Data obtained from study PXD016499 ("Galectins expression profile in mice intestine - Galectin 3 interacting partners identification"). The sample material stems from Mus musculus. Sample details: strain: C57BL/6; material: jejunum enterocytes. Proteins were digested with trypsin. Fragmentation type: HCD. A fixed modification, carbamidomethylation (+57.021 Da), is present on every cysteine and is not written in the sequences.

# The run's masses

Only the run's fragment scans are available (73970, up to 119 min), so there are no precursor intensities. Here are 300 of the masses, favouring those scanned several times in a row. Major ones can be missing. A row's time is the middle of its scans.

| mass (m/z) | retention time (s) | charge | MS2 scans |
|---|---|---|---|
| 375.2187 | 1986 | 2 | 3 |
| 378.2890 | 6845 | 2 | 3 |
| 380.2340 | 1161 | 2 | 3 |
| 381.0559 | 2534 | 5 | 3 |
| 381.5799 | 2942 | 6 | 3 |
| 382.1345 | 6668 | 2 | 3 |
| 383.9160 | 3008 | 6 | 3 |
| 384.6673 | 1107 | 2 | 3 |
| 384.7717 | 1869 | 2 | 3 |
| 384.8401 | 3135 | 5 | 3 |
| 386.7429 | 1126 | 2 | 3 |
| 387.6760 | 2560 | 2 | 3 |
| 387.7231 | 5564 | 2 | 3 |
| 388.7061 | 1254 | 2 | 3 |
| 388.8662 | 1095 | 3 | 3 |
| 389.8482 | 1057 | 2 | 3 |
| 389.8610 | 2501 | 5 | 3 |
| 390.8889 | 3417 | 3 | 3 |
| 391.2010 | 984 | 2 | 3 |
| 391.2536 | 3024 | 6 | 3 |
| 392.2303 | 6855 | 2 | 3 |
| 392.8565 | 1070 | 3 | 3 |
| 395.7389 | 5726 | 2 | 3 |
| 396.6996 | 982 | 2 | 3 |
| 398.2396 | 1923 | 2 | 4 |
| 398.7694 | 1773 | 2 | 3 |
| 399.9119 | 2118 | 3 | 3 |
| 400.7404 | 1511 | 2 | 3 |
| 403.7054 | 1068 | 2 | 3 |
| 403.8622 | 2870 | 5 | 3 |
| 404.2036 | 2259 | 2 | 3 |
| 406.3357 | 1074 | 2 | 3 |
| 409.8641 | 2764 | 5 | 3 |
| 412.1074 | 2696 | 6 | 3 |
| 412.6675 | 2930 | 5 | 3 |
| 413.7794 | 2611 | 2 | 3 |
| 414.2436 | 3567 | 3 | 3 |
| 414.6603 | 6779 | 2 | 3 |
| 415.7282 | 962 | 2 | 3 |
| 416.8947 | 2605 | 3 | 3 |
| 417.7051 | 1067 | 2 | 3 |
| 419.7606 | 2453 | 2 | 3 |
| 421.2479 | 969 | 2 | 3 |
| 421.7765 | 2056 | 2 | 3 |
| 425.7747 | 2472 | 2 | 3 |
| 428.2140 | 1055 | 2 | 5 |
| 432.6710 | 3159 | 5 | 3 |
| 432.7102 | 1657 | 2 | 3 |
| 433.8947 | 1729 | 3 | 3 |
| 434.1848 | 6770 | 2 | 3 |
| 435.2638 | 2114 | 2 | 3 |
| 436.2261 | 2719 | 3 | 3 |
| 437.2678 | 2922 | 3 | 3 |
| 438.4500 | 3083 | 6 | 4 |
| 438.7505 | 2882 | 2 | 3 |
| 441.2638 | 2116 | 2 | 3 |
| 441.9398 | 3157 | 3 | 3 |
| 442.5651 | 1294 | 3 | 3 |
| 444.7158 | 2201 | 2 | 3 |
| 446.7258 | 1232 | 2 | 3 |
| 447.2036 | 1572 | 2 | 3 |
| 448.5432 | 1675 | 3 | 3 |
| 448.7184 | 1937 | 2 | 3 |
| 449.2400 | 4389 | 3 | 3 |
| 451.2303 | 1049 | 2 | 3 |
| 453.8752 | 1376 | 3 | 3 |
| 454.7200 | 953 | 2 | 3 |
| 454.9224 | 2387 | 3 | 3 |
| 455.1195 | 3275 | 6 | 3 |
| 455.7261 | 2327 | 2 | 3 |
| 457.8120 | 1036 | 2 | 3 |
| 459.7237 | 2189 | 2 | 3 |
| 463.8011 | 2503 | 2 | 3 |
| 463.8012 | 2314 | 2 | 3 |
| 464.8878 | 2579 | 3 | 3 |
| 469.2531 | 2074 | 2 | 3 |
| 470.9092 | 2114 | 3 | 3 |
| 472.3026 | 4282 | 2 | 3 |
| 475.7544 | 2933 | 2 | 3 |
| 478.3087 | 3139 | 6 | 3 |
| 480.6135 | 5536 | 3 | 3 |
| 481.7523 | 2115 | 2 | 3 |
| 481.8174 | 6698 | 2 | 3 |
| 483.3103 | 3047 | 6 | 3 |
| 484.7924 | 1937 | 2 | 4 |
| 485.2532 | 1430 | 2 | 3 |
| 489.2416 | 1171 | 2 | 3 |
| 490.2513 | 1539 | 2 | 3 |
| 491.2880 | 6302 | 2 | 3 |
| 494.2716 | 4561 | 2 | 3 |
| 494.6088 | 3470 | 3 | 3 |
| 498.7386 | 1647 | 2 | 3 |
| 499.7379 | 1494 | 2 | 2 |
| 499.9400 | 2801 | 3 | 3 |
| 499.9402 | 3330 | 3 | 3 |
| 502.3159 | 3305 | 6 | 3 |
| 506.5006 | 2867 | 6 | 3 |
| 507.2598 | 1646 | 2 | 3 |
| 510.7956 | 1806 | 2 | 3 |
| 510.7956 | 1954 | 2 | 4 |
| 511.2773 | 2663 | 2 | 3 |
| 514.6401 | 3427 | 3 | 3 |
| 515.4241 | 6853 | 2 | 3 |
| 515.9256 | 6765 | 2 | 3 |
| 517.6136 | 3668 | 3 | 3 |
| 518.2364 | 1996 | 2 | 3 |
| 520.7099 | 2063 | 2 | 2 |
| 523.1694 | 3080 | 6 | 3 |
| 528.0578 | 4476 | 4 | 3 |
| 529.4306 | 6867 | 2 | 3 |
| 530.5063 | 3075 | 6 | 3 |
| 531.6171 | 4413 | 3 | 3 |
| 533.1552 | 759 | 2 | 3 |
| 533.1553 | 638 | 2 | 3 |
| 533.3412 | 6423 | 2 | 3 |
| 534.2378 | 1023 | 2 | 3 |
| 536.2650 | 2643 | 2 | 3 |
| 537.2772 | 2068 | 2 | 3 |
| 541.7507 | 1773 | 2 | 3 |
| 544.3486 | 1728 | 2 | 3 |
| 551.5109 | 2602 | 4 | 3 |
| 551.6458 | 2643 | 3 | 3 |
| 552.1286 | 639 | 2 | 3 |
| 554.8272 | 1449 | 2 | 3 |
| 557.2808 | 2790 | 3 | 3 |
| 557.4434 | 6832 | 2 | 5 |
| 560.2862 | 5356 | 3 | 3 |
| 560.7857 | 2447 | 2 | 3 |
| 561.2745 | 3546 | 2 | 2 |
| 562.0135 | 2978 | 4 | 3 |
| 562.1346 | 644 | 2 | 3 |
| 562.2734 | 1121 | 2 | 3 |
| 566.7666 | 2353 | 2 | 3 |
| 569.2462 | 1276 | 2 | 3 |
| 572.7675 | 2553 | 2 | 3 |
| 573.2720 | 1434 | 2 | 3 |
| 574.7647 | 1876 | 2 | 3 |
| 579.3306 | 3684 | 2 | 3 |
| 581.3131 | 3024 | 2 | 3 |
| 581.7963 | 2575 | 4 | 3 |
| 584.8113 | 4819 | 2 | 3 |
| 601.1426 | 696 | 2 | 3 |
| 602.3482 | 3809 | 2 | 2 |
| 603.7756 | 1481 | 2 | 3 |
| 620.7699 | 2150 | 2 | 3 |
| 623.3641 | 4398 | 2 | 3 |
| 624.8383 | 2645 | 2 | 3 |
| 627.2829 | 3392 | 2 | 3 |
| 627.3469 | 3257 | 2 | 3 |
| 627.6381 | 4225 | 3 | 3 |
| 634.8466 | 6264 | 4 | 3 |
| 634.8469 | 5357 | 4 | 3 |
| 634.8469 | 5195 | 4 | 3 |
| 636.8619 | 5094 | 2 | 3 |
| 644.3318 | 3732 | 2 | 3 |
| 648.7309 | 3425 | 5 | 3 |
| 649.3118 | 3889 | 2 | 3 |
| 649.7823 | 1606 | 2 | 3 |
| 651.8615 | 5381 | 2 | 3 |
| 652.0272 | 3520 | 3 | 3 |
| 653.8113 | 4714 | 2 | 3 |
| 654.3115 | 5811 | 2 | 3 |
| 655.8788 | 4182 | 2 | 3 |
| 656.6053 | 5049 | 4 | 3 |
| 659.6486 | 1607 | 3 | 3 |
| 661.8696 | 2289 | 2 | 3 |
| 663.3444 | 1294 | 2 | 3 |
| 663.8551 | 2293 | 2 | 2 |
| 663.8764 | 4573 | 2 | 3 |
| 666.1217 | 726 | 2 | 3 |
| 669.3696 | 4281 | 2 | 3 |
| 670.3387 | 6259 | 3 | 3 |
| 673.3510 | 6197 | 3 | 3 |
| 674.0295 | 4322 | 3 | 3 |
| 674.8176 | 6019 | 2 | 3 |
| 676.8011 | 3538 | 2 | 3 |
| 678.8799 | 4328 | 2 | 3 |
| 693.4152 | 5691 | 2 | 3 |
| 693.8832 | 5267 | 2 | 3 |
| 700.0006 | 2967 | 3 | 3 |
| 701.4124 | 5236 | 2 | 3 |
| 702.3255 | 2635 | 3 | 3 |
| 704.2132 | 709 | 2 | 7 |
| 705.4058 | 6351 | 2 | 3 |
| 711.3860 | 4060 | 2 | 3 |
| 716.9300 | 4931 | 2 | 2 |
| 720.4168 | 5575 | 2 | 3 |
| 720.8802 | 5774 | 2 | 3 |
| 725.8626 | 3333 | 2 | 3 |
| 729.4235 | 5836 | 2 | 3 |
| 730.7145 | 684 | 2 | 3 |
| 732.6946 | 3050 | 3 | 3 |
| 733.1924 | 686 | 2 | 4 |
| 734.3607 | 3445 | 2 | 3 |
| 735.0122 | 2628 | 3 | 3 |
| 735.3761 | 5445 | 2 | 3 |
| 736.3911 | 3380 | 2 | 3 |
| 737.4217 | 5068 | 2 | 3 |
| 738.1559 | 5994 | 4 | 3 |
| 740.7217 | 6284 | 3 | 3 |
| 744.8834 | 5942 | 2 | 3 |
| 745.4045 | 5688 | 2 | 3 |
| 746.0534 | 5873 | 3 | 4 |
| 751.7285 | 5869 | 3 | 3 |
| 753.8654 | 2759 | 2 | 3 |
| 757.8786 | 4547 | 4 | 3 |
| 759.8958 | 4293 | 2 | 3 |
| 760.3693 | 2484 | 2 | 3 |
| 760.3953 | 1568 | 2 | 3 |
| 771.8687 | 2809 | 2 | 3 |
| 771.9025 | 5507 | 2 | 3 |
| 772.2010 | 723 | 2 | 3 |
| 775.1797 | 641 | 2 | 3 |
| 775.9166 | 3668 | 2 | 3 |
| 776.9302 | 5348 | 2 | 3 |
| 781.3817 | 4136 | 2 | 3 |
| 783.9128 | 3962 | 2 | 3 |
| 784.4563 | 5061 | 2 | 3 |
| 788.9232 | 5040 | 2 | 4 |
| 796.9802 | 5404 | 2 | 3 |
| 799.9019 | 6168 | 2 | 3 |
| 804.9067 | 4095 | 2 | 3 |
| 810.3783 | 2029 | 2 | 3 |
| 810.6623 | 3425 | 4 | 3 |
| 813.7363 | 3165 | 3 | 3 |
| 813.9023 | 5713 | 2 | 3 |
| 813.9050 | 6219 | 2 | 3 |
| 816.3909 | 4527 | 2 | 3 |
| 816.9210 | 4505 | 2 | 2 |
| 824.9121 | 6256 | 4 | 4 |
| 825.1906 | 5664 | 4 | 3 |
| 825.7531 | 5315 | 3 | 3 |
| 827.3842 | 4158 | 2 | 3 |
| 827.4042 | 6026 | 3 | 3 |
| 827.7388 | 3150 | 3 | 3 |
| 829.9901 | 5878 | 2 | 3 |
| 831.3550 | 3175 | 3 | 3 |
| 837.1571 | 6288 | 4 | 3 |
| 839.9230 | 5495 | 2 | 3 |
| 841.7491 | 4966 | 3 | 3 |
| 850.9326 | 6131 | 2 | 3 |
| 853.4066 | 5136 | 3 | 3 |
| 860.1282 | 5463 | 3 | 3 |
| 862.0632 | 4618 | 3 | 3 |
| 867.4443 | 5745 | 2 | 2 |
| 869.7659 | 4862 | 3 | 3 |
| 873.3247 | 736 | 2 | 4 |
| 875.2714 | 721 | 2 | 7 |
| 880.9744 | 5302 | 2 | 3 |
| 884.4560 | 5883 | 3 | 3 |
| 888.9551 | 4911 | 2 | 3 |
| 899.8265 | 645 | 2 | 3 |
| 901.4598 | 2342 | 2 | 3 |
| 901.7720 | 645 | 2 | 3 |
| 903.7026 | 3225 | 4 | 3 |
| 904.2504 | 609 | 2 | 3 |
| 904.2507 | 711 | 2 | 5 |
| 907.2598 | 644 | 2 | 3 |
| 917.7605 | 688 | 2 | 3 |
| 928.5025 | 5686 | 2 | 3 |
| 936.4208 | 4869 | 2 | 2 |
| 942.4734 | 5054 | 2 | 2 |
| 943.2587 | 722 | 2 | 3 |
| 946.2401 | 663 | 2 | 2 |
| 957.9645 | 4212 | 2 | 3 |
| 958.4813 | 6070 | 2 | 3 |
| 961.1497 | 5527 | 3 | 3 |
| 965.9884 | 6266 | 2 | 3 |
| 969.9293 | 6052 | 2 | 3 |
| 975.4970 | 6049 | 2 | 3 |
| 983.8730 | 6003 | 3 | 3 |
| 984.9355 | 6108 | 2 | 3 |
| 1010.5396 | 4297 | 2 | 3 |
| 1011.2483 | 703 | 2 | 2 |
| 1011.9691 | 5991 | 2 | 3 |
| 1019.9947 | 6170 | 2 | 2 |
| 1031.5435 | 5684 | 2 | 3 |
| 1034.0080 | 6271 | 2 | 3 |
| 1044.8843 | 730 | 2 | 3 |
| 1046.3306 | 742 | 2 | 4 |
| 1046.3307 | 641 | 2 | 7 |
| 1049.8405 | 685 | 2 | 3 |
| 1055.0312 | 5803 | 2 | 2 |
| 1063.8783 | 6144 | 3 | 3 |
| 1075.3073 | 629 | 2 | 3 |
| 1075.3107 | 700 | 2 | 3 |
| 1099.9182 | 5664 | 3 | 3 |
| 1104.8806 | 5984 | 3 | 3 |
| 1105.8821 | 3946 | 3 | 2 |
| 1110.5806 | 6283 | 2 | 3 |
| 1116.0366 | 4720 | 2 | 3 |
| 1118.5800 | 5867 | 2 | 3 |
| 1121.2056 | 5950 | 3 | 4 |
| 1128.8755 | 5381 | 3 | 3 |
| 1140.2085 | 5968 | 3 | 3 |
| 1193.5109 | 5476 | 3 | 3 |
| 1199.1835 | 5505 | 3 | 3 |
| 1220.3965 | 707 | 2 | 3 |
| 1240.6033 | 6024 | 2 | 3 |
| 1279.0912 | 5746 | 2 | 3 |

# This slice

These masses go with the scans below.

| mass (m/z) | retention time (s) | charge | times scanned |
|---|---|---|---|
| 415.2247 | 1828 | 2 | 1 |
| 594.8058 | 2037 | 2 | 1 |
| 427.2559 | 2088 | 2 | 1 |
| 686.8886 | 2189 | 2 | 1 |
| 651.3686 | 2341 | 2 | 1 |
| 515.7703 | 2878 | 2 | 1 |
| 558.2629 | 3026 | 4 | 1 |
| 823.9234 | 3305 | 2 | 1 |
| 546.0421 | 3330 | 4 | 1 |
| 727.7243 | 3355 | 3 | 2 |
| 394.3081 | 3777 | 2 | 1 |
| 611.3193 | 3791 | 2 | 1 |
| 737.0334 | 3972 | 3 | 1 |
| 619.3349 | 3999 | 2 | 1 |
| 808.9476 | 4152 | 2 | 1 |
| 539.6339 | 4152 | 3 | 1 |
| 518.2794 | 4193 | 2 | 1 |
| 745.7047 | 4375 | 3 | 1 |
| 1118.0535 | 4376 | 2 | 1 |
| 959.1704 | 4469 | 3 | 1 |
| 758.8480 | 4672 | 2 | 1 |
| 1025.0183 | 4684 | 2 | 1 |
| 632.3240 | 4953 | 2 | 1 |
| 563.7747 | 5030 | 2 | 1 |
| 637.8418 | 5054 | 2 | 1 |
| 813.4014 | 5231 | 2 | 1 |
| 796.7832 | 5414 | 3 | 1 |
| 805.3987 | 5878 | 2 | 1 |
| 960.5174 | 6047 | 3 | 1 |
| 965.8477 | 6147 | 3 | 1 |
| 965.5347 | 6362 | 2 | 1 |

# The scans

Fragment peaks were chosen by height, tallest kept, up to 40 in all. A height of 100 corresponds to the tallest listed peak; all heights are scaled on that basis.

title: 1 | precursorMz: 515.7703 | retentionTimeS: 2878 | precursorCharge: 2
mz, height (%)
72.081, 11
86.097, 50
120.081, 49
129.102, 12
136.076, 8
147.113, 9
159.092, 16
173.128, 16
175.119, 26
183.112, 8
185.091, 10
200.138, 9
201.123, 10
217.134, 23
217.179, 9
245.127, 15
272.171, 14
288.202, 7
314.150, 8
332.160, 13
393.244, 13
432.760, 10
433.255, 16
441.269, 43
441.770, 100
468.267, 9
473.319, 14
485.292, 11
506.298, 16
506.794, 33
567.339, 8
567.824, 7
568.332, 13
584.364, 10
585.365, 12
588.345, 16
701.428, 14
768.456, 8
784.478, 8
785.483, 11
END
Marked peaks: 72.081 is Imm-V, 86.097 is Imm-L/I, 159.092 is Imm-W, 175.119 is y1, 200.138 is a2, 288.202 is y2
Proposed sequence: QVWEAEIR, probability 90%

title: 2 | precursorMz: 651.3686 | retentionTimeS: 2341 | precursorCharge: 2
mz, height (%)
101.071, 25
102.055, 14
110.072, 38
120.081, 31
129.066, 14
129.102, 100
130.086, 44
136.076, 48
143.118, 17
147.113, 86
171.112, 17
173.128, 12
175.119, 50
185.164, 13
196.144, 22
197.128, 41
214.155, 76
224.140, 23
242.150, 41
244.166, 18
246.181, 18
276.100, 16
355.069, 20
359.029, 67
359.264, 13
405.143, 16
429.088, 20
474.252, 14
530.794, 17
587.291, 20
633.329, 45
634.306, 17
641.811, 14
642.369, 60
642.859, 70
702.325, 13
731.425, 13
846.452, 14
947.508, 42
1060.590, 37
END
Marked peaks: 101.071 is a1, 102.055 is Imm-E, 129.102 is y1-H2O, 130.086 is y1-NH3, 147.113 is y1, 214.155 is a2, 224.140 is b2-H2O, 242.150 is b2, 246.181 is y2, 359.264 is y3, 474.252 is y8 2+, 530.794 is y9 2+, 642.369 is parent-H2O 2+, 642.859 is parent-NH3 2+, 731.425 is y6, 846.452 is y7, 947.508 is y8, 1060.590 is y9
Proposed sequence: QIITDKEDLVK, probability 99%

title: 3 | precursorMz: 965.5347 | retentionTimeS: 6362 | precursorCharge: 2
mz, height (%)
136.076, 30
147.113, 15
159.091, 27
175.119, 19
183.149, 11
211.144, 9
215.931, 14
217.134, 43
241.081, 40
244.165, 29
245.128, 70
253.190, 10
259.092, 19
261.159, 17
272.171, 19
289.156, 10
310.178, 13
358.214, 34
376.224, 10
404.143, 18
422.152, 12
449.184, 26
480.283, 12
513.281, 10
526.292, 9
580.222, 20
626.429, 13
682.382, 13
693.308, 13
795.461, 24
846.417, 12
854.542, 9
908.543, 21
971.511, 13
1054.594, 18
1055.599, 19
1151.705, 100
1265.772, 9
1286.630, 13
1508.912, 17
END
Marked peaks: no assignments
Proposed sequence: unidentified

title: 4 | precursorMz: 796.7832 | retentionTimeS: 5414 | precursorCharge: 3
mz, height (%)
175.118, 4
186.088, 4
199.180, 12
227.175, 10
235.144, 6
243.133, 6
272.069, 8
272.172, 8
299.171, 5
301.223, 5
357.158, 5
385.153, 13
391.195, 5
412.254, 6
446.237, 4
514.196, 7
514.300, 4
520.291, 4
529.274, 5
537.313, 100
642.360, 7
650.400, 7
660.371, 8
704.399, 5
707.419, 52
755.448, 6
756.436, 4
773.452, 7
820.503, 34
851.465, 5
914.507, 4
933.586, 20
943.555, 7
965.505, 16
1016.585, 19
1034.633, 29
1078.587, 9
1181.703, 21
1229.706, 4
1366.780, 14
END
Marked peaks: 175.118 is y1, 235.144 is a2, 391.195 is b3, 755.448 is y6-NH3, 914.507 is b8-H2O, 1016.585 is y8, 1229.706 is y10
Proposed sequence: VYQIDTVINLNVPFEVIKQR, probability 60%
Probably mixed in: LLGQFTLIGIPPAPR (2+), giving 227.175 is b2, 272.172 is y2, 412.254 is b4, 537.313 is y5, 650.400 is y6, 660.371 is b6, 707.419 is y7, 773.452 is b7, 820.503 is y8, 933.586 is y9, 943.555 is b9, 1034.633 is y10, 1181.703 is y11, 1366.780 is y13

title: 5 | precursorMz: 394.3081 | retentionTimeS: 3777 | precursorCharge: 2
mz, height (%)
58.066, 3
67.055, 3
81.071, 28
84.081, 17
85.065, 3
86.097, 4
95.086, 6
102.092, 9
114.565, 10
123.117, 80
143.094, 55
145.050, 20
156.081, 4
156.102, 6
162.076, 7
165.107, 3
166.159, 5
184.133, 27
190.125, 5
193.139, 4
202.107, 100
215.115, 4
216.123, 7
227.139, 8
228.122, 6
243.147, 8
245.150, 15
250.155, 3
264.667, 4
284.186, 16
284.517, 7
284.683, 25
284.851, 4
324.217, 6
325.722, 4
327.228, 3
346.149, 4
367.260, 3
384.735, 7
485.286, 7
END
Marked peaks: no assignments
Proposed sequence: not identified

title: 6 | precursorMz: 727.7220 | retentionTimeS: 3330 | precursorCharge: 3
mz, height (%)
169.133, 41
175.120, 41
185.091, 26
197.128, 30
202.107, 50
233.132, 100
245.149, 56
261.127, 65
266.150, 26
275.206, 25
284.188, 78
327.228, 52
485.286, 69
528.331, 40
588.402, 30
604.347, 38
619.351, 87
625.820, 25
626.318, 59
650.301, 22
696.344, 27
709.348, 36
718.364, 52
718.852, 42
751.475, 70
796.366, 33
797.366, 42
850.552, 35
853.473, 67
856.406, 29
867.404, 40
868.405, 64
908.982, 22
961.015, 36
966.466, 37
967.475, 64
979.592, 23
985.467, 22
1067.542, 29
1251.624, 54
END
Marked peaks: 197.128 is b2-CH4SO, 233.132 is a2, 261.127 is b2, 275.206 is y2, 588.402 is y5, 751.475 is y6, 797.366 is b14 2+, 850.552 is y7, 853.473 is y15 2+, 908.982 is y16-NH3 2+, 961.015 is y17 2+, 979.592 is y8, 1067.542 is b10-CH4SO
Proposed sequence: M[Oxidation]LSQPLKDSDAEVYSIIKK, probability 90%

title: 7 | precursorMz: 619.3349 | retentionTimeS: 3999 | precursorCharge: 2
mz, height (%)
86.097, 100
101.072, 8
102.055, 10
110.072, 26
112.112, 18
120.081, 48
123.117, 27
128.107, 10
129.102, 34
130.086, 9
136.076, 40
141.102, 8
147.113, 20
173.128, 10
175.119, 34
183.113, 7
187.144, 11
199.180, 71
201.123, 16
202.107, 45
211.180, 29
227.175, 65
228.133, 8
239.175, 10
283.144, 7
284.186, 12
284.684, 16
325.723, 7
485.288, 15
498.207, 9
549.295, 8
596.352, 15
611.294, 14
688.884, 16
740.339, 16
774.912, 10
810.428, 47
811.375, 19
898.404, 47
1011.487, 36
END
Marked peaks: 86.097 is Imm-L/I, 102.055 is Imm-E, 136.076 is Imm-Y, 173.128 is int. LS-CO, 175.119 is y1, 183.113 is int. LS-H2O, 199.180 is a2, 201.123 is int. LS, 227.175 is b2, 498.207 is y3, 611.294 is y4, 740.339 is y5, 811.375 is y6, 898.404 is y7, 1011.487 is y8
Proposed sequence: LLLSAELYCR, probability 99%

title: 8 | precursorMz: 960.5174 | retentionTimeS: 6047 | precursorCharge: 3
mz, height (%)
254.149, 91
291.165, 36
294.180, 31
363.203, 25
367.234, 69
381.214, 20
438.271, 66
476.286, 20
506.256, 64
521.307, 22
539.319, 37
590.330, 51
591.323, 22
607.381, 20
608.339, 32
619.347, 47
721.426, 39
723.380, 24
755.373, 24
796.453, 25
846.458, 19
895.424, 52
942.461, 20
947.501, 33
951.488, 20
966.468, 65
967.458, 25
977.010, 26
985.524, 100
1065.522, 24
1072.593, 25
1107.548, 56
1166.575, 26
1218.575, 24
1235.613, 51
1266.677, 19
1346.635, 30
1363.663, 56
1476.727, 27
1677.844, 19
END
Marked peaks: 254.149 is b2, 291.165 is y3, 294.180 is int. PPV, 367.234 is b3, 381.214 is int. PPVS, 438.271 is b4, 506.256 is y5, 521.307 is b5-H2O, 539.319 is b5, 607.381 is int. PPVSLL, 608.339 is b6-H2O, 619.347 is y6, 721.426 is b7-H2O, 796.453 is b8, 846.458 is y8, 947.501 is y9, 977.010 is y18-NH3 2+, 985.524 is y18 2+, 1107.548 is y10, 1218.575 is y11-NH3, 1235.613 is y11, 1346.635 is y12-NH3, 1363.663 is y12, 1476.727 is y13
Proposed sequence: [Delta:H(2)C(2)]-VQLATSIGNPPVSLLQQCTNILSQGSK, probability 90%

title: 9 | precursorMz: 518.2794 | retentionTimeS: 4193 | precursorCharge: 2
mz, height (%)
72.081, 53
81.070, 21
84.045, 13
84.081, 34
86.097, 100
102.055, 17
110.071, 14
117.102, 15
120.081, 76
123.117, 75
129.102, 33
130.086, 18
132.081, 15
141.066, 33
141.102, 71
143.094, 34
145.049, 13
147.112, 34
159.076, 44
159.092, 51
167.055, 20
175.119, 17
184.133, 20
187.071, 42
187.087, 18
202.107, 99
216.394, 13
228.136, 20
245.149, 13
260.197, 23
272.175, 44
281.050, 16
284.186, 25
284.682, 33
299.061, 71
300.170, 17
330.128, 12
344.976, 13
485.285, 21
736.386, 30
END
Marked peaks: 84.045 is Imm-E-H2O, 84.081 is Imm-K-NH3, 86.097 is Imm-L/I, 102.055 is Imm-E, 120.081 is Imm-F, 129.102 is y1-H2O, 130.086 is y1-NH3, 147.112 is y1, 159.092 is Imm-W, 260.197 is y2, 272.175 is a2, 300.170 is b2, 330.128 is int. EEA, 736.386 is y6
Proposed sequence: LWEEAFLK, probability 90%

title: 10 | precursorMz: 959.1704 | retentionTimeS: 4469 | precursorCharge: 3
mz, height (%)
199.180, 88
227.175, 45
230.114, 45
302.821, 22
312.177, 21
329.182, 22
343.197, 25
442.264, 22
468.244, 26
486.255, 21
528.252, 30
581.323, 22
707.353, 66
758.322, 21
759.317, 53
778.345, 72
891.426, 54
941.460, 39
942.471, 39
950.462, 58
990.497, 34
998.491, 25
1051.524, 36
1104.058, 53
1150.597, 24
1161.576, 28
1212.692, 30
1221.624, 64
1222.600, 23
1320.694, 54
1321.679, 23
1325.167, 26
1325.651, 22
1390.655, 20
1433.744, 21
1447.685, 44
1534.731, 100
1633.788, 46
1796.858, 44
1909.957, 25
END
Marked peaks: 199.180 is a2, 227.175 is b2, 230.114 is int. TQ, 312.177 is y2, 329.182 is int. TQV, 343.197 is int. ITGA, 442.264 is int. TQVI, 528.252 is y4, 778.345 is y6, 891.426 is y7, 990.497 is y8, 1104.058 is y20 2+, 1325.167 is y25 2+, 1390.655 is y12, 1447.685 is y13, 1534.731 is y14, 1633.788 is y15, 1796.858 is y16, 1909.957 is y17
Proposed sequence: LITGAVNPTVLYVSGGNTQVISYSEHR, probability 99%

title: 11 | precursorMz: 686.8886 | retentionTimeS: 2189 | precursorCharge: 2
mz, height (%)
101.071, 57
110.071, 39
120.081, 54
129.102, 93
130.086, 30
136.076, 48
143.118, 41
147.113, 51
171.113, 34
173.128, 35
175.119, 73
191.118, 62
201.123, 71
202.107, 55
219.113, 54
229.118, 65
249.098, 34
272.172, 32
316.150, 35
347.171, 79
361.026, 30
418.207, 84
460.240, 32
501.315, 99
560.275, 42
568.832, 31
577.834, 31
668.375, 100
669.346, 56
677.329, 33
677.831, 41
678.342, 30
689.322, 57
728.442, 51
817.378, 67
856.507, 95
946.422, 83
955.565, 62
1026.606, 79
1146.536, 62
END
Marked peaks: 101.071 is Imm-Q, 120.081 is Imm-F, 129.102 is y1-H2O, 130.086 is y1-NH3, 147.113 is y1, 191.118 is a2, 219.113 is b2, 347.171 is b3, 418.207 is b4, 501.315 is y4, 568.832 is y10-H2O 2+, 577.834 is y10 2+, 728.442 is y6, 856.507 is y7, 955.565 is y8, 1026.606 is y9
Proposed sequence: AFQAVQNLPTRK, probability 99%
Probably mixed in: VESLEQEAANER (2+), giving 175.119 is y1, 229.118 is b2, 316.150 is b3, 560.275 is y5, 689.322 is y6, 817.378 is y7, 946.422 is y8, 1146.536 is y10

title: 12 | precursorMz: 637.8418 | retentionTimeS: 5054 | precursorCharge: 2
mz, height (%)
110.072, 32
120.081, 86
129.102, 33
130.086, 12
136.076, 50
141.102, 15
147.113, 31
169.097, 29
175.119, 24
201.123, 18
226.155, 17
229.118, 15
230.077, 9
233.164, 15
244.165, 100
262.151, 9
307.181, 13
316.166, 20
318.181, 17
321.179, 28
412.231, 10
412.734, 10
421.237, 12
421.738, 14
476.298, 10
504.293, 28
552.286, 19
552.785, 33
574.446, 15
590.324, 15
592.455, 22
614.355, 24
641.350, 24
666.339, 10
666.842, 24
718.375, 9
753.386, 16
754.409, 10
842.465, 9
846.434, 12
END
Marked peaks: 120.081 is Imm-F, 141.102 is a2, 169.097 is b2, 175.119 is y1, 316.166 is b3, 718.375 is y6, 846.434 is y7
Proposed sequence: [Delta:H(2)C(2)]-AAFLQSLVEDR, probability 65%

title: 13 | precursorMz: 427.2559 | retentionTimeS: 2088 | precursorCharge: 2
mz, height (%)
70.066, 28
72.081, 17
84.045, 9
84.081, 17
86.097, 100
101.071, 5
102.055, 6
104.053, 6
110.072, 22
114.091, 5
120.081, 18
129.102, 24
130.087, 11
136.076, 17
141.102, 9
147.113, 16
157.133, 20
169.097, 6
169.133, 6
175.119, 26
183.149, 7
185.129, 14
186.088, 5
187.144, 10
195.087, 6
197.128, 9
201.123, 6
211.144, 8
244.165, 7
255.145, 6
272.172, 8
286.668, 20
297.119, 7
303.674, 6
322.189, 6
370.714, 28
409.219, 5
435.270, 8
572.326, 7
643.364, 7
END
Marked peaks: 70.066 is Imm-P, 86.097 is Imm-L/I, 110.072 is Imm-H, 120.081 is Imm-F, 141.102 is int. PA-CO, 169.097 is int. PA, 175.119 is y1, 183.149 is a2, 211.144 is b2, 286.668 is y4 2+, 322.189 is y5 2+, 370.714 is y6 2+, 435.270 is y3, 572.326 is y4, 643.364 is y5
Proposed sequence: LPAHFLR, probability 99%

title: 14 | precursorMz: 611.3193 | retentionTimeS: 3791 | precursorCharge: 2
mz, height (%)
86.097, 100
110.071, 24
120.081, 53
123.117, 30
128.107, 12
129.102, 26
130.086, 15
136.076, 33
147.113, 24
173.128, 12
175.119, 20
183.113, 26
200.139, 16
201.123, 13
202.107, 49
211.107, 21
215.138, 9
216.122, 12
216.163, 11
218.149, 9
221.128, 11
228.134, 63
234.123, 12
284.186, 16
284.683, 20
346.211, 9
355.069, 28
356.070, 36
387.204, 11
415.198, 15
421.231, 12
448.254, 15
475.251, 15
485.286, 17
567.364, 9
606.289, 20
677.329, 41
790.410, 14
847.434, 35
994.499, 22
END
Marked peaks: 86.097 is Imm-L/I, 120.081 is Imm-F, 129.102 is y1-H2O, 130.086 is y1-NH3, 147.113 is y1, 200.139 is a2, 201.123 is y2-NH3, 211.107 is b2-NH3, 218.149 is y2, 228.134 is b2, 346.211 is y3, 415.198 is b4-NH3, 475.251 is y4, 606.289 is y5, 677.329 is y6, 790.410 is y7, 847.434 is y8, 994.499 is y9
Proposed sequence: LNFGLAMEQAK, probability 99%

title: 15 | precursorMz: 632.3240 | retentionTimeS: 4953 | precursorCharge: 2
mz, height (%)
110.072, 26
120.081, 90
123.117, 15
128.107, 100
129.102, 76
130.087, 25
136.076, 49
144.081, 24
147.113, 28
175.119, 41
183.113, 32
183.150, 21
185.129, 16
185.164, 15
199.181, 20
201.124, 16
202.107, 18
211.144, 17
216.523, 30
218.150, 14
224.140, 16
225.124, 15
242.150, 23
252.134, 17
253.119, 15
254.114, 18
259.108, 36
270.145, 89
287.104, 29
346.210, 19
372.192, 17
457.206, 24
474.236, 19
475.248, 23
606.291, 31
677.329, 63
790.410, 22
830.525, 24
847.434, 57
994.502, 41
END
Relative to scan 14, this peptide measures about 42.01 Da heavier. Recurring here: scan 14's y2, y3, y4, y5, y6, y7, y8 and y9. Moved by the same mass: scan 14's b2 to 270.145.
Marked peaks: 120.081 is Imm-F, 128.107 is a1, 129.102 is y1-H2O, 130.087 is y1-NH3, 147.113 is y1, 185.129 is int. LA, 201.124 is y2-NH3, 218.150 is y2, 242.150 is a2, 252.134 is b2-H2O, 253.119 is b2-NH3, 270.145 is b2, 346.210 is y3, 457.206 is b4-NH3, 474.236 is b4, 475.248 is y4, 606.291 is y5, 677.329 is y6, 790.410 is y7, 847.434 is y8, 994.502 is y9
Proposed sequence: [Acetyl]-LNFGLAMEQAK, probability 70%

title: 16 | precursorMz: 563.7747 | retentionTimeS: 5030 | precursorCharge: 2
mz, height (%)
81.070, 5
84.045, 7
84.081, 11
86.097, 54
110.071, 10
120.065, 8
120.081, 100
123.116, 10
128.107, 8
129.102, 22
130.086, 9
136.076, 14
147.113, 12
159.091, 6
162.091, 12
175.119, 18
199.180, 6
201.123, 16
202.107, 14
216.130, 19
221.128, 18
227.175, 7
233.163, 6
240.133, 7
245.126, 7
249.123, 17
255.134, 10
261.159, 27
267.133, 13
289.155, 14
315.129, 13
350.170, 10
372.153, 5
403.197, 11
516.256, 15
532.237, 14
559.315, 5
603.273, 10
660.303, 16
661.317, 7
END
Marked peaks: 84.045 is Imm-E-H2O, 120.065 is y1, 120.081 is Imm-F, 136.076 is Imm-Y, 201.123 is int. VT, 249.123 is y2-H2O, 261.159 is a2, 267.133 is y2, 289.155 is b2, 315.129 is int. NEA, 350.170 is y3-H2O, 372.153 is int. NEAG, 403.197 is b3, 532.237 is b4, 603.273 is b5, 660.303 is b6
Proposed sequence: [Delta:H(2)C(2)]-VYNEAGVTFT, probability 90%

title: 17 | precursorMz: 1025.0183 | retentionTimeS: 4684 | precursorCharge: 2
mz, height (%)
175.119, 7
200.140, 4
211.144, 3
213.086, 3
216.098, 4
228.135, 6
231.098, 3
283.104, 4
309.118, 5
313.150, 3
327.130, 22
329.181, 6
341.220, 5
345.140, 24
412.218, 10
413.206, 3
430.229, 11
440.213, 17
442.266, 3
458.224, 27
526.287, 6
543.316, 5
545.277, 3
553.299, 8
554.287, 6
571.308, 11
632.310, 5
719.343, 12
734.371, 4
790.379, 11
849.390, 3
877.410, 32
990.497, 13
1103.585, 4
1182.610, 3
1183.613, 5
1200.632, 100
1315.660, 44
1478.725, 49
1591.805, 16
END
Marked peaks: 175.119 is y1, 200.140 is int. NL-CO, 211.144 is int. PL, 213.086 is b2-H2O, 216.098 is int. TN, 228.135 is int. NL, 231.098 is b2, 327.130 is b3-H2O, 329.181 is int. TNL, 341.220 is int. NLL, 345.140 is b3, 430.229 is a4, 440.213 is b4-H2O, 442.266 is int. TNLL, 458.224 is b4, 543.316 is a5, 545.277 is y4, 553.299 is b5-H2O, 554.287 is b5-NH3, 571.308 is b5, 632.310 is y5, 719.343 is y6, 734.371 is b6, 790.379 is y7, 849.390 is b7, 877.410 is y8, 990.497 is y9, 1103.585 is y10, 1182.610 is y11-H2O, 1183.613 is y11-NH3, 1200.632 is y11, 1315.660 is y12, 1478.725 is y13, 1591.805 is y14
Proposed sequence: ETNLLYDPLLSASSNQQR, probability 99%

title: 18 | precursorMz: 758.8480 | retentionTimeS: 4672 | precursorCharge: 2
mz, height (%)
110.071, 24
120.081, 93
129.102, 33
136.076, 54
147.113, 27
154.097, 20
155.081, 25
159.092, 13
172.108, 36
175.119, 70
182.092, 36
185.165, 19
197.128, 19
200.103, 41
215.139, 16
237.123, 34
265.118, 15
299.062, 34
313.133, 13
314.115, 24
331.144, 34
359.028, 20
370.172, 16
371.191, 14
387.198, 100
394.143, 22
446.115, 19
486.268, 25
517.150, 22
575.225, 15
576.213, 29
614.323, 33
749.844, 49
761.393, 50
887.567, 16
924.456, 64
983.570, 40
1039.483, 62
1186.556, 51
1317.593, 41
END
Marked peaks: 120.081 is Imm-F, 136.076 is Imm-Y, 172.108 is a2, 175.119 is y1, 182.092 is b2-H2O, 197.128 is int. VP, 200.103 is b2, 313.133 is b3-H2O, 314.115 is b3-NH3, 331.144 is b3, 370.172 is y3-NH3, 387.198 is y3, 394.143 is int. MFD, 486.268 is y4, 575.225 is b5-H2O, 576.213 is b5-NH3, 614.323 is y5, 749.844 is parent-H2O 2+, 761.393 is y6, 924.456 is y7, 1039.483 is y8, 1186.556 is y9, 1317.593 is y10
Proposed sequence: QAMFDYFQVPDR, probability 99%

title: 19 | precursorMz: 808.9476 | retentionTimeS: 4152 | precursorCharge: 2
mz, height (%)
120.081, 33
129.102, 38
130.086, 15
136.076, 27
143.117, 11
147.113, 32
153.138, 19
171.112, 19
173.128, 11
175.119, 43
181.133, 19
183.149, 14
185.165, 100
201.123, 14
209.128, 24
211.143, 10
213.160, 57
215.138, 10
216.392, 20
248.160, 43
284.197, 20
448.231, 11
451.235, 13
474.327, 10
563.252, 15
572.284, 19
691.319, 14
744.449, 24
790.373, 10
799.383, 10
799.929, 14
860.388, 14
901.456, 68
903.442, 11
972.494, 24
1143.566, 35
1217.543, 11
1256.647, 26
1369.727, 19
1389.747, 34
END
Marked peaks: 129.102 is y1-H2O, 130.086 is y1-NH3, 147.113 is y1, 173.128 is a2, 201.123 is b2, 248.160 is y2, 474.327 is y4, 572.284 is b11 2+, 1143.566 is b11, 1256.647 is b12, 1369.727 is b13
Proposed sequence: SLEDRVAASVDLITK, probability 90%

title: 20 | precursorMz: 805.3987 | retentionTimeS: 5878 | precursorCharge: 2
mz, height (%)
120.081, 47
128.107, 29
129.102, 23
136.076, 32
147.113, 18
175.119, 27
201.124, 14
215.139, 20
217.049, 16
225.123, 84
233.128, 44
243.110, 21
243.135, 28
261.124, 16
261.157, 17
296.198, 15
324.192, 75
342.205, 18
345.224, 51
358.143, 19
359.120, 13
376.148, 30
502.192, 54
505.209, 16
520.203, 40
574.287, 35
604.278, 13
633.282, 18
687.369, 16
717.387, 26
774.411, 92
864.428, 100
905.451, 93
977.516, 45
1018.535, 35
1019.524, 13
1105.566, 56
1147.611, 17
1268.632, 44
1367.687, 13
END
Marked peaks: 120.081 is Imm-F, 129.102 is y1-H2O, 147.113 is y1, 233.128 is a2, 243.110 is b2-H2O, 261.124 is b2, 261.157 is y2, 358.143 is b3-H2O, 376.148 is b3, 502.192 is b5-H2O, 505.209 is int. PMEF, 520.203 is b5, 604.278 is int. PMEFV, 633.282 is b6, 864.428 is y7, 977.516 is y8, 1147.611 is y10
Proposed sequence: [Acetyl]-AFDSGIIPMEFVNK, probability 85%

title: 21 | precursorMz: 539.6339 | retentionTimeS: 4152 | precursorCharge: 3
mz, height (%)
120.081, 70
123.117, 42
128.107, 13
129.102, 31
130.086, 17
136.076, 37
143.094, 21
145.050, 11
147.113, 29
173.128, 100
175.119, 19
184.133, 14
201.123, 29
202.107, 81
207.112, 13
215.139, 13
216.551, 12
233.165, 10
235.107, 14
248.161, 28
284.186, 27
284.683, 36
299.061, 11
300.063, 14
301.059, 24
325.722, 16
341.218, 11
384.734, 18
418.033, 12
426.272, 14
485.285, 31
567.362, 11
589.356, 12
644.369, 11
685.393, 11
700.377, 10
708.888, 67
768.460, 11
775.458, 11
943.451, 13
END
The same neutral mass as scan 19, at another charge and at about the same time. Shared peaks include that scan's b2, y1 and y2.
Marked peaks: 129.102 is y1-H2O, 130.086 is y1-NH3, 147.113 is y1, 173.128 is a2, 201.123 is b2, 248.161 is y2, 589.356 is y5, 644.369 is y12 2+, 700.377 is y13-NH3 2+, 708.888 is y13 2+, 775.458 is y7
Proposed sequence: SLEDRVAASVDLITK, probability 90%

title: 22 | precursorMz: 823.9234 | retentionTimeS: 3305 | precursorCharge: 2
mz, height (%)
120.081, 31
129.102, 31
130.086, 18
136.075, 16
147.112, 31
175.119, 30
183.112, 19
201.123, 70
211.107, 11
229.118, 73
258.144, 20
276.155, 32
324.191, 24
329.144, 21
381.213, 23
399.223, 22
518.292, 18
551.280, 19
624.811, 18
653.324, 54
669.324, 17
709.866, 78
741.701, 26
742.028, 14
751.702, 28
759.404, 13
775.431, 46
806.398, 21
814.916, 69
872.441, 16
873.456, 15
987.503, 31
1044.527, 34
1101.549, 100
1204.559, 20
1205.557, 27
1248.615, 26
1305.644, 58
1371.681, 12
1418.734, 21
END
Marked peaks: 120.081 is Imm-F, 129.102 is y1-H2O, 130.086 is y1-NH3, 147.112 is y1, 201.123 is a2, 211.107 is b2-H2O, 229.118 is b2, 258.144 is y2-H2O, 276.155 is y2, 324.191 is b3-H2O, 381.213 is b4-H2O, 399.223 is b4, 551.280 is y10 2+, 624.811 is y11 2+, 653.324 is y12 2+, 709.866 is y13 2+, 759.404 is y14 2+, 775.431 is y6, 814.916 is parent-H2O 2+, 872.441 is y7-H2O, 987.503 is y8, 1044.527 is y9, 1101.549 is y10, 1248.615 is y11, 1305.644 is y12, 1371.681 is b13, 1418.734 is y13
Proposed sequence: EVLGFGGPDTRLEEK, probability 99%

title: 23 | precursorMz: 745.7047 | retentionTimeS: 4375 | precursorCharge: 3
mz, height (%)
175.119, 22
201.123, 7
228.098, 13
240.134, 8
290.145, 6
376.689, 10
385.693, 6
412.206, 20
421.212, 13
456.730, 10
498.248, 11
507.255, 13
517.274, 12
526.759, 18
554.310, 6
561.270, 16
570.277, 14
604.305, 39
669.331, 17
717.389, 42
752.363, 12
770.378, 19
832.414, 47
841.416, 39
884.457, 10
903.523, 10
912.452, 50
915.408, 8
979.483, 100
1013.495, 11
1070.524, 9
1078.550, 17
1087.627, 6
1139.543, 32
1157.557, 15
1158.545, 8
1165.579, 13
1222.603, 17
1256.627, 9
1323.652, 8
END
Marked peaks: 175.119 is y1, 201.123 is int. IS, 290.145 is y2, 376.689 is b8-H2O 2+, 385.693 is b8 2+, 412.206 is b9-H2O 2+, 421.212 is b9 2+, 456.730 is b10 2+, 498.248 is b11-H2O 2+, 507.255 is b11 2+, 517.274 is y4, 526.759 is b12-H2O 2+, 570.277 is b13-H2O 2+, 604.305 is y5, 669.331 is b7, 717.389 is y6, 752.363 is b8-H2O, 770.378 is b8, 832.414 is y7, 841.416 is b9, 884.457 is a10, 912.452 is b10, 979.483 is y8, 1013.495 is b11, 1070.524 is b12, 1078.550 is y9, 1139.543 is b13-H2O, 1157.557 is b13, 1165.579 is y10, 1222.603 is y11, 1256.627 is b14, 1323.652 is y12
Proposed sequence: [Delta:H(2)C(2)]-RGTGGVDTAATGSVFDISNLDR, probability 80%

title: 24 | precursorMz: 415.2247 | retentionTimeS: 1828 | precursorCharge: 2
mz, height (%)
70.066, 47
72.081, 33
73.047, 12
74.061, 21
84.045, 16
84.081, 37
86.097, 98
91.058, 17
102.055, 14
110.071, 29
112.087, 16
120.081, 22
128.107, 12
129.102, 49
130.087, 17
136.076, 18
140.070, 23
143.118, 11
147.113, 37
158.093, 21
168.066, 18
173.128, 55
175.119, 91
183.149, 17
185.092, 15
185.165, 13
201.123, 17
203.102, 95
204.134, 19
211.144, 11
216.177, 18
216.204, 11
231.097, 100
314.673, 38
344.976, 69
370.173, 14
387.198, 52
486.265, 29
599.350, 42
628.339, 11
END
Marked peaks: 70.066 is Imm-P, 72.081 is Imm-V, 74.061 is a1, 84.045 is Imm-E-H2O, 86.097 is Imm-L/I, 102.055 is Imm-E, 112.087 is Imm-R-NH3, 158.093 is y1-NH3, 175.119 is y1, 203.102 is a2, 231.097 is b2, 370.173 is y3-NH3, 387.198 is y3, 486.265 is y4, 599.350 is y5
Proposed sequence: TEIVPDR, probability 95%

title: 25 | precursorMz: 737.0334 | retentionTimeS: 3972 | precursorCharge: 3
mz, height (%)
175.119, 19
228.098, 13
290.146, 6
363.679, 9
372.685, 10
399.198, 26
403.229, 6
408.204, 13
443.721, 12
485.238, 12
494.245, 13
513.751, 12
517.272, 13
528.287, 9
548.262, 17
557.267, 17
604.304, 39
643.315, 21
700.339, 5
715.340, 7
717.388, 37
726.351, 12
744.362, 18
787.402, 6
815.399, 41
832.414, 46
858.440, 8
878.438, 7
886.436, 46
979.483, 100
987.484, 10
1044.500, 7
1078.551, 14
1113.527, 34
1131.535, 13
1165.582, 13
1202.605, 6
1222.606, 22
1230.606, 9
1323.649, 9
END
Marked peaks: 175.119 is y1, 290.146 is y2, 363.679 is b8-H2O 2+, 372.685 is b8 2+, 399.198 is b9-H2O 2+, 403.229 is y3, 408.204 is b9 2+, 443.721 is b10 2+, 485.238 is b11-H2O 2+, 494.245 is b11 2+, 513.751 is b12-H2O 2+, 517.272 is y4, 528.287 is b6, 557.267 is b13-H2O 2+, 604.304 is y5, 643.315 is b7, 717.388 is y6, 726.351 is b8-H2O, 744.362 is b8, 787.402 is a9, 815.399 is b9, 832.414 is y7, 858.440 is a10, 886.436 is b10, 979.483 is y8, 987.484 is b11, 1044.500 is b12, 1078.551 is y9, 1113.527 is b13-H2O, 1131.535 is b13, 1165.582 is y10, 1202.605 is a14, 1222.606 is y11, 1230.606 is b14, 1323.649 is y12
Proposed sequence: RGTGGVDTAATGSVFDISNLDR, probability 99%

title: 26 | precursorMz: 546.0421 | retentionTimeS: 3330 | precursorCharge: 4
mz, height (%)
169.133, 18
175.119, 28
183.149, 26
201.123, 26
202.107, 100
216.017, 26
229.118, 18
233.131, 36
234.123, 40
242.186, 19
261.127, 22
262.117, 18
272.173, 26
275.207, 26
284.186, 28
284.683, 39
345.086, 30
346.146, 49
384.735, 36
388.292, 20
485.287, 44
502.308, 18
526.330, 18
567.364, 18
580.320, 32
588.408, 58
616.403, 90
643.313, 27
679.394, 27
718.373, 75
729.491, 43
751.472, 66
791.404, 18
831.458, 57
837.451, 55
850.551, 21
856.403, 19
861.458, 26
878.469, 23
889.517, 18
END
The same neutral mass as scan 6, at another charge and at about the same time. The peaks in common include scan 6's b2, y2, y5 and y6.
Marked peaks: 233.131 is a2, 261.127 is b2, 275.207 is y2, 284.186 is y7 3+, 388.292 is y3, 588.408 is y5, 751.472 is y6
Proposed sequence: M[Oxidation]LSQPLKDSDAEVYSIIKK, probability 90%

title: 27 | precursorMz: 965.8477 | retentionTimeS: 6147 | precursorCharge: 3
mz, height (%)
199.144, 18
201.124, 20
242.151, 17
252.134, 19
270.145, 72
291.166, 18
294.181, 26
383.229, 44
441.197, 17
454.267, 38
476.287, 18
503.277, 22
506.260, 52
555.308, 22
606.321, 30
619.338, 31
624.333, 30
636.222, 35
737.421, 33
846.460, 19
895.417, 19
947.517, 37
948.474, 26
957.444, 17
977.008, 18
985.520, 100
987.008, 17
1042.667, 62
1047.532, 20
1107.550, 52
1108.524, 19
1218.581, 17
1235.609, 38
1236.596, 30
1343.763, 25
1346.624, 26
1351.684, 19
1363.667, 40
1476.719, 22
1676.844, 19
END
Relative to scan 8, the neutral mass is about 15.99 Da heavier. Shared peaks include that scan's y6, y8, y9, y10, y11, y12, y13 and y18 2+. Shifted by that mass: scan 8's b2 to 270.145, b3 to 383.229, b4 to 454.267, b5 to 555.308.
Marked peaks: 201.124 is int. SI, 242.151 is a2, 252.134 is b2-H2O, 270.145 is b2, 291.166 is y3, 294.181 is int. PPV, 383.229 is b3, 454.267 is b4, 506.260 is y5, 555.308 is b5, 619.338 is y6, 624.333 is b6-H2O, 737.421 is b7-H2O, 846.460 is y8, 947.517 is y9, 977.008 is y18-NH3 2+, 985.520 is y18 2+, 1107.550 is y10, 1218.581 is y11-NH3, 1235.609 is y11, 1346.624 is y12-NH3, 1363.667 is y12, 1476.719 is y13, 1676.844 is y15
Proposed sequence: [Acetyl]-VQLATSIGNPPVSLLQQCTNILSQGSK, probability 90%

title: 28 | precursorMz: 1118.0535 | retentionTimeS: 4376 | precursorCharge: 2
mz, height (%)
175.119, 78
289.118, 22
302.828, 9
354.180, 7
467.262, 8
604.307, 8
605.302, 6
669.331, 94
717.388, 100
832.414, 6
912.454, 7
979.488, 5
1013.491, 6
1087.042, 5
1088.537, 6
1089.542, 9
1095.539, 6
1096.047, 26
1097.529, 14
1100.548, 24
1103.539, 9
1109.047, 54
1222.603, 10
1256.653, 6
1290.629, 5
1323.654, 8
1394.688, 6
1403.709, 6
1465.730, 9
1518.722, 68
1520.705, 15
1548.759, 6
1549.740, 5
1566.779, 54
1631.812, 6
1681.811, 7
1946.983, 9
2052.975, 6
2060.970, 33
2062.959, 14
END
Against scan 25, the neutral mass is about 26.01 Da heavier. Shared peaks include scan 25's y1, y5, y6, y7, y8, y11 and y12. Moved by the same mass: scan 25's b7 to 669.331, b10 to 912.454, b11 to 1013.491.
Marked peaks: 175.119 is y1, 604.307 is y5, 669.331 is b7, 717.388 is y6, 832.414 is y7, 912.454 is b10, 979.488 is y8, 1013.491 is b11, 1109.047 is parent-H2O 2+, 1222.603 is y11, 1323.654 is y12, 1394.688 is y13, 1403.709 is b15, 1465.730 is y14, 1518.722 is b16, 1548.759 is y15-H2O, 1549.740 is y15-NH3, 1566.779 is y15, 1631.812 is b17, 1681.811 is y16, 2052.975 is y21, 2060.970 is b21
Proposed sequence: [Delta:H(2)C(2)]-RGTGGVDTAATGSVFDISNLDR, probability 90%

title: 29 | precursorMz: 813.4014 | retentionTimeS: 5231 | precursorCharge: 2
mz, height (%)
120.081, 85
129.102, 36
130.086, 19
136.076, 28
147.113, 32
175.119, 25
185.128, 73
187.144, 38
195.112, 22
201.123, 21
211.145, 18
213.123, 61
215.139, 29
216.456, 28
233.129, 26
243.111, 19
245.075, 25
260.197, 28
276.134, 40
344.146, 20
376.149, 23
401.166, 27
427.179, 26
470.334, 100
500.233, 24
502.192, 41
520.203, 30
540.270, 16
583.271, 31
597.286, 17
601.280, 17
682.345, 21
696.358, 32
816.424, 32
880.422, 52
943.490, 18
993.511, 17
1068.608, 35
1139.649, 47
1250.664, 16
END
Marked peaks: 120.081 is Imm-F, 129.102 is y1-H2O, 130.086 is y1-NH3, 147.113 is y1, 233.129 is a2, 243.111 is b2-H2O, 376.149 is b3, 502.192 is b5-H2O, 520.203 is b5, 816.424 is y7-CH4SO, 880.422 is y7, 993.511 is y8, 1250.664 is y11
Proposed sequence: [Acetyl]-AFDSGIIPM[Oxidation]EFVNK, probability 40%

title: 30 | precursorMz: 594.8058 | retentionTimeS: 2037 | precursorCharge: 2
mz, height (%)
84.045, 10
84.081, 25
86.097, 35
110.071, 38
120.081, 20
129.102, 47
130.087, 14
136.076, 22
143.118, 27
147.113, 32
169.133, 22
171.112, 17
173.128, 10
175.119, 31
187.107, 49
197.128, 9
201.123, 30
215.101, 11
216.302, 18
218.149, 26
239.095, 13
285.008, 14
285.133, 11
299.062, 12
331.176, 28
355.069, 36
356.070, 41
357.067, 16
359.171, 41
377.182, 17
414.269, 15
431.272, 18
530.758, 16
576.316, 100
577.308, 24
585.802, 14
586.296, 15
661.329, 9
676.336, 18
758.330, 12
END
Marked peaks: no assignments
Proposed sequence: no reliable match

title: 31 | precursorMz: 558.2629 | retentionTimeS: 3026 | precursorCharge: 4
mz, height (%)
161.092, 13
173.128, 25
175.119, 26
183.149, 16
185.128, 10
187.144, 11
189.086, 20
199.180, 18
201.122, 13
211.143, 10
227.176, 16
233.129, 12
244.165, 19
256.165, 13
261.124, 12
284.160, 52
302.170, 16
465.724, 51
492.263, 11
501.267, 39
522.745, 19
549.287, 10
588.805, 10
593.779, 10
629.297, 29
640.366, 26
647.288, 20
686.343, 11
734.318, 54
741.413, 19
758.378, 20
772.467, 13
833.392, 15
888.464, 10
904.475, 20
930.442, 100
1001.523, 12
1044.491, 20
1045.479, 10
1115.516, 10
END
Marked peaks: no assignments
Proposed sequence: no confident match

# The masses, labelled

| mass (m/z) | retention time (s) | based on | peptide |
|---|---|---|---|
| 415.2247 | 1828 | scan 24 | TEIVPDR |
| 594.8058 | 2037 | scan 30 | unassigned |
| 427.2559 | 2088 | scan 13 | LPAHFLR |
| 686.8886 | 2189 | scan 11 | AFQAVQNLPTRK |
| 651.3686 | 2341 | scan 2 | QIITDKEDLVK |
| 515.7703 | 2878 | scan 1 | QVWEAEIR |
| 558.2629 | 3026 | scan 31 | unassigned |
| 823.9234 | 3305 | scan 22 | EVLGFGGPDTRLEEK |
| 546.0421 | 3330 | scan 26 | M[Oxidation]LSQPLKDSDAEVYSIIKK |
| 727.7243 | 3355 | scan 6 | M[Oxidation]LSQPLKDSDAEVYSIIKK |
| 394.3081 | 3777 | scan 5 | unassigned |
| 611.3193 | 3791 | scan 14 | LNFGLAMEQAK |
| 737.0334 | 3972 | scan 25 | RGTGGVDTAATGSVFDISNLDR |
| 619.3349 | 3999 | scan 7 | LLLSAELYCR |
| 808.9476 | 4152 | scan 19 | SLEDRVAASVDLITK |
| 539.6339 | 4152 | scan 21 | SLEDRVAASVDLITK |
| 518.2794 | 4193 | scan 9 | LWEEAFLK |
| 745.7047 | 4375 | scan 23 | [Delta:H(2)C(2)]-RGTGGVDTAATGSVFDISNLDR (uncertain) |
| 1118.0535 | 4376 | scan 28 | [Delta:H(2)C(2)]-RGTGGVDTAATGSVFDISNLDR |
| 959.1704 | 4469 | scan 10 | LITGAVNPTVLYVSGGNTQVISYSEHR |
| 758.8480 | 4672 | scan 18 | QAMFDYFQVPDR |
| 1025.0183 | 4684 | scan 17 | ETNLLYDPLLSASSNQQR |
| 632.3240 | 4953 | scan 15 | [Acetyl]-LNFGLAMEQAK (uncertain) |
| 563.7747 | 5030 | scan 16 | [Delta:H(2)C(2)]-VYNEAGVTFT |
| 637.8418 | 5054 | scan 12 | [Delta:H(2)C(2)]-AAFLQSLVEDR (uncertain) |
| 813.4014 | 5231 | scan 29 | [Acetyl]-AFDSGIIPM[Oxidation]EFVNK (only a guess) |
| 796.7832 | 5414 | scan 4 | VYQIDTVINLNVPFEVIKQR (uncertain) |
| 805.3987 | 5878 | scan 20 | [Acetyl]-AFDSGIIPMEFVNK |
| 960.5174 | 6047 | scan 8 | [Delta:H(2)C(2)]-VQLATSIGNPPVSLLQQCTNILSQGSK |
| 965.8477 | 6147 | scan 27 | [Acetyl]-VQLATSIGNPPVSLLQQCTNILSQGSK |
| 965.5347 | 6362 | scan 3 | unassigned |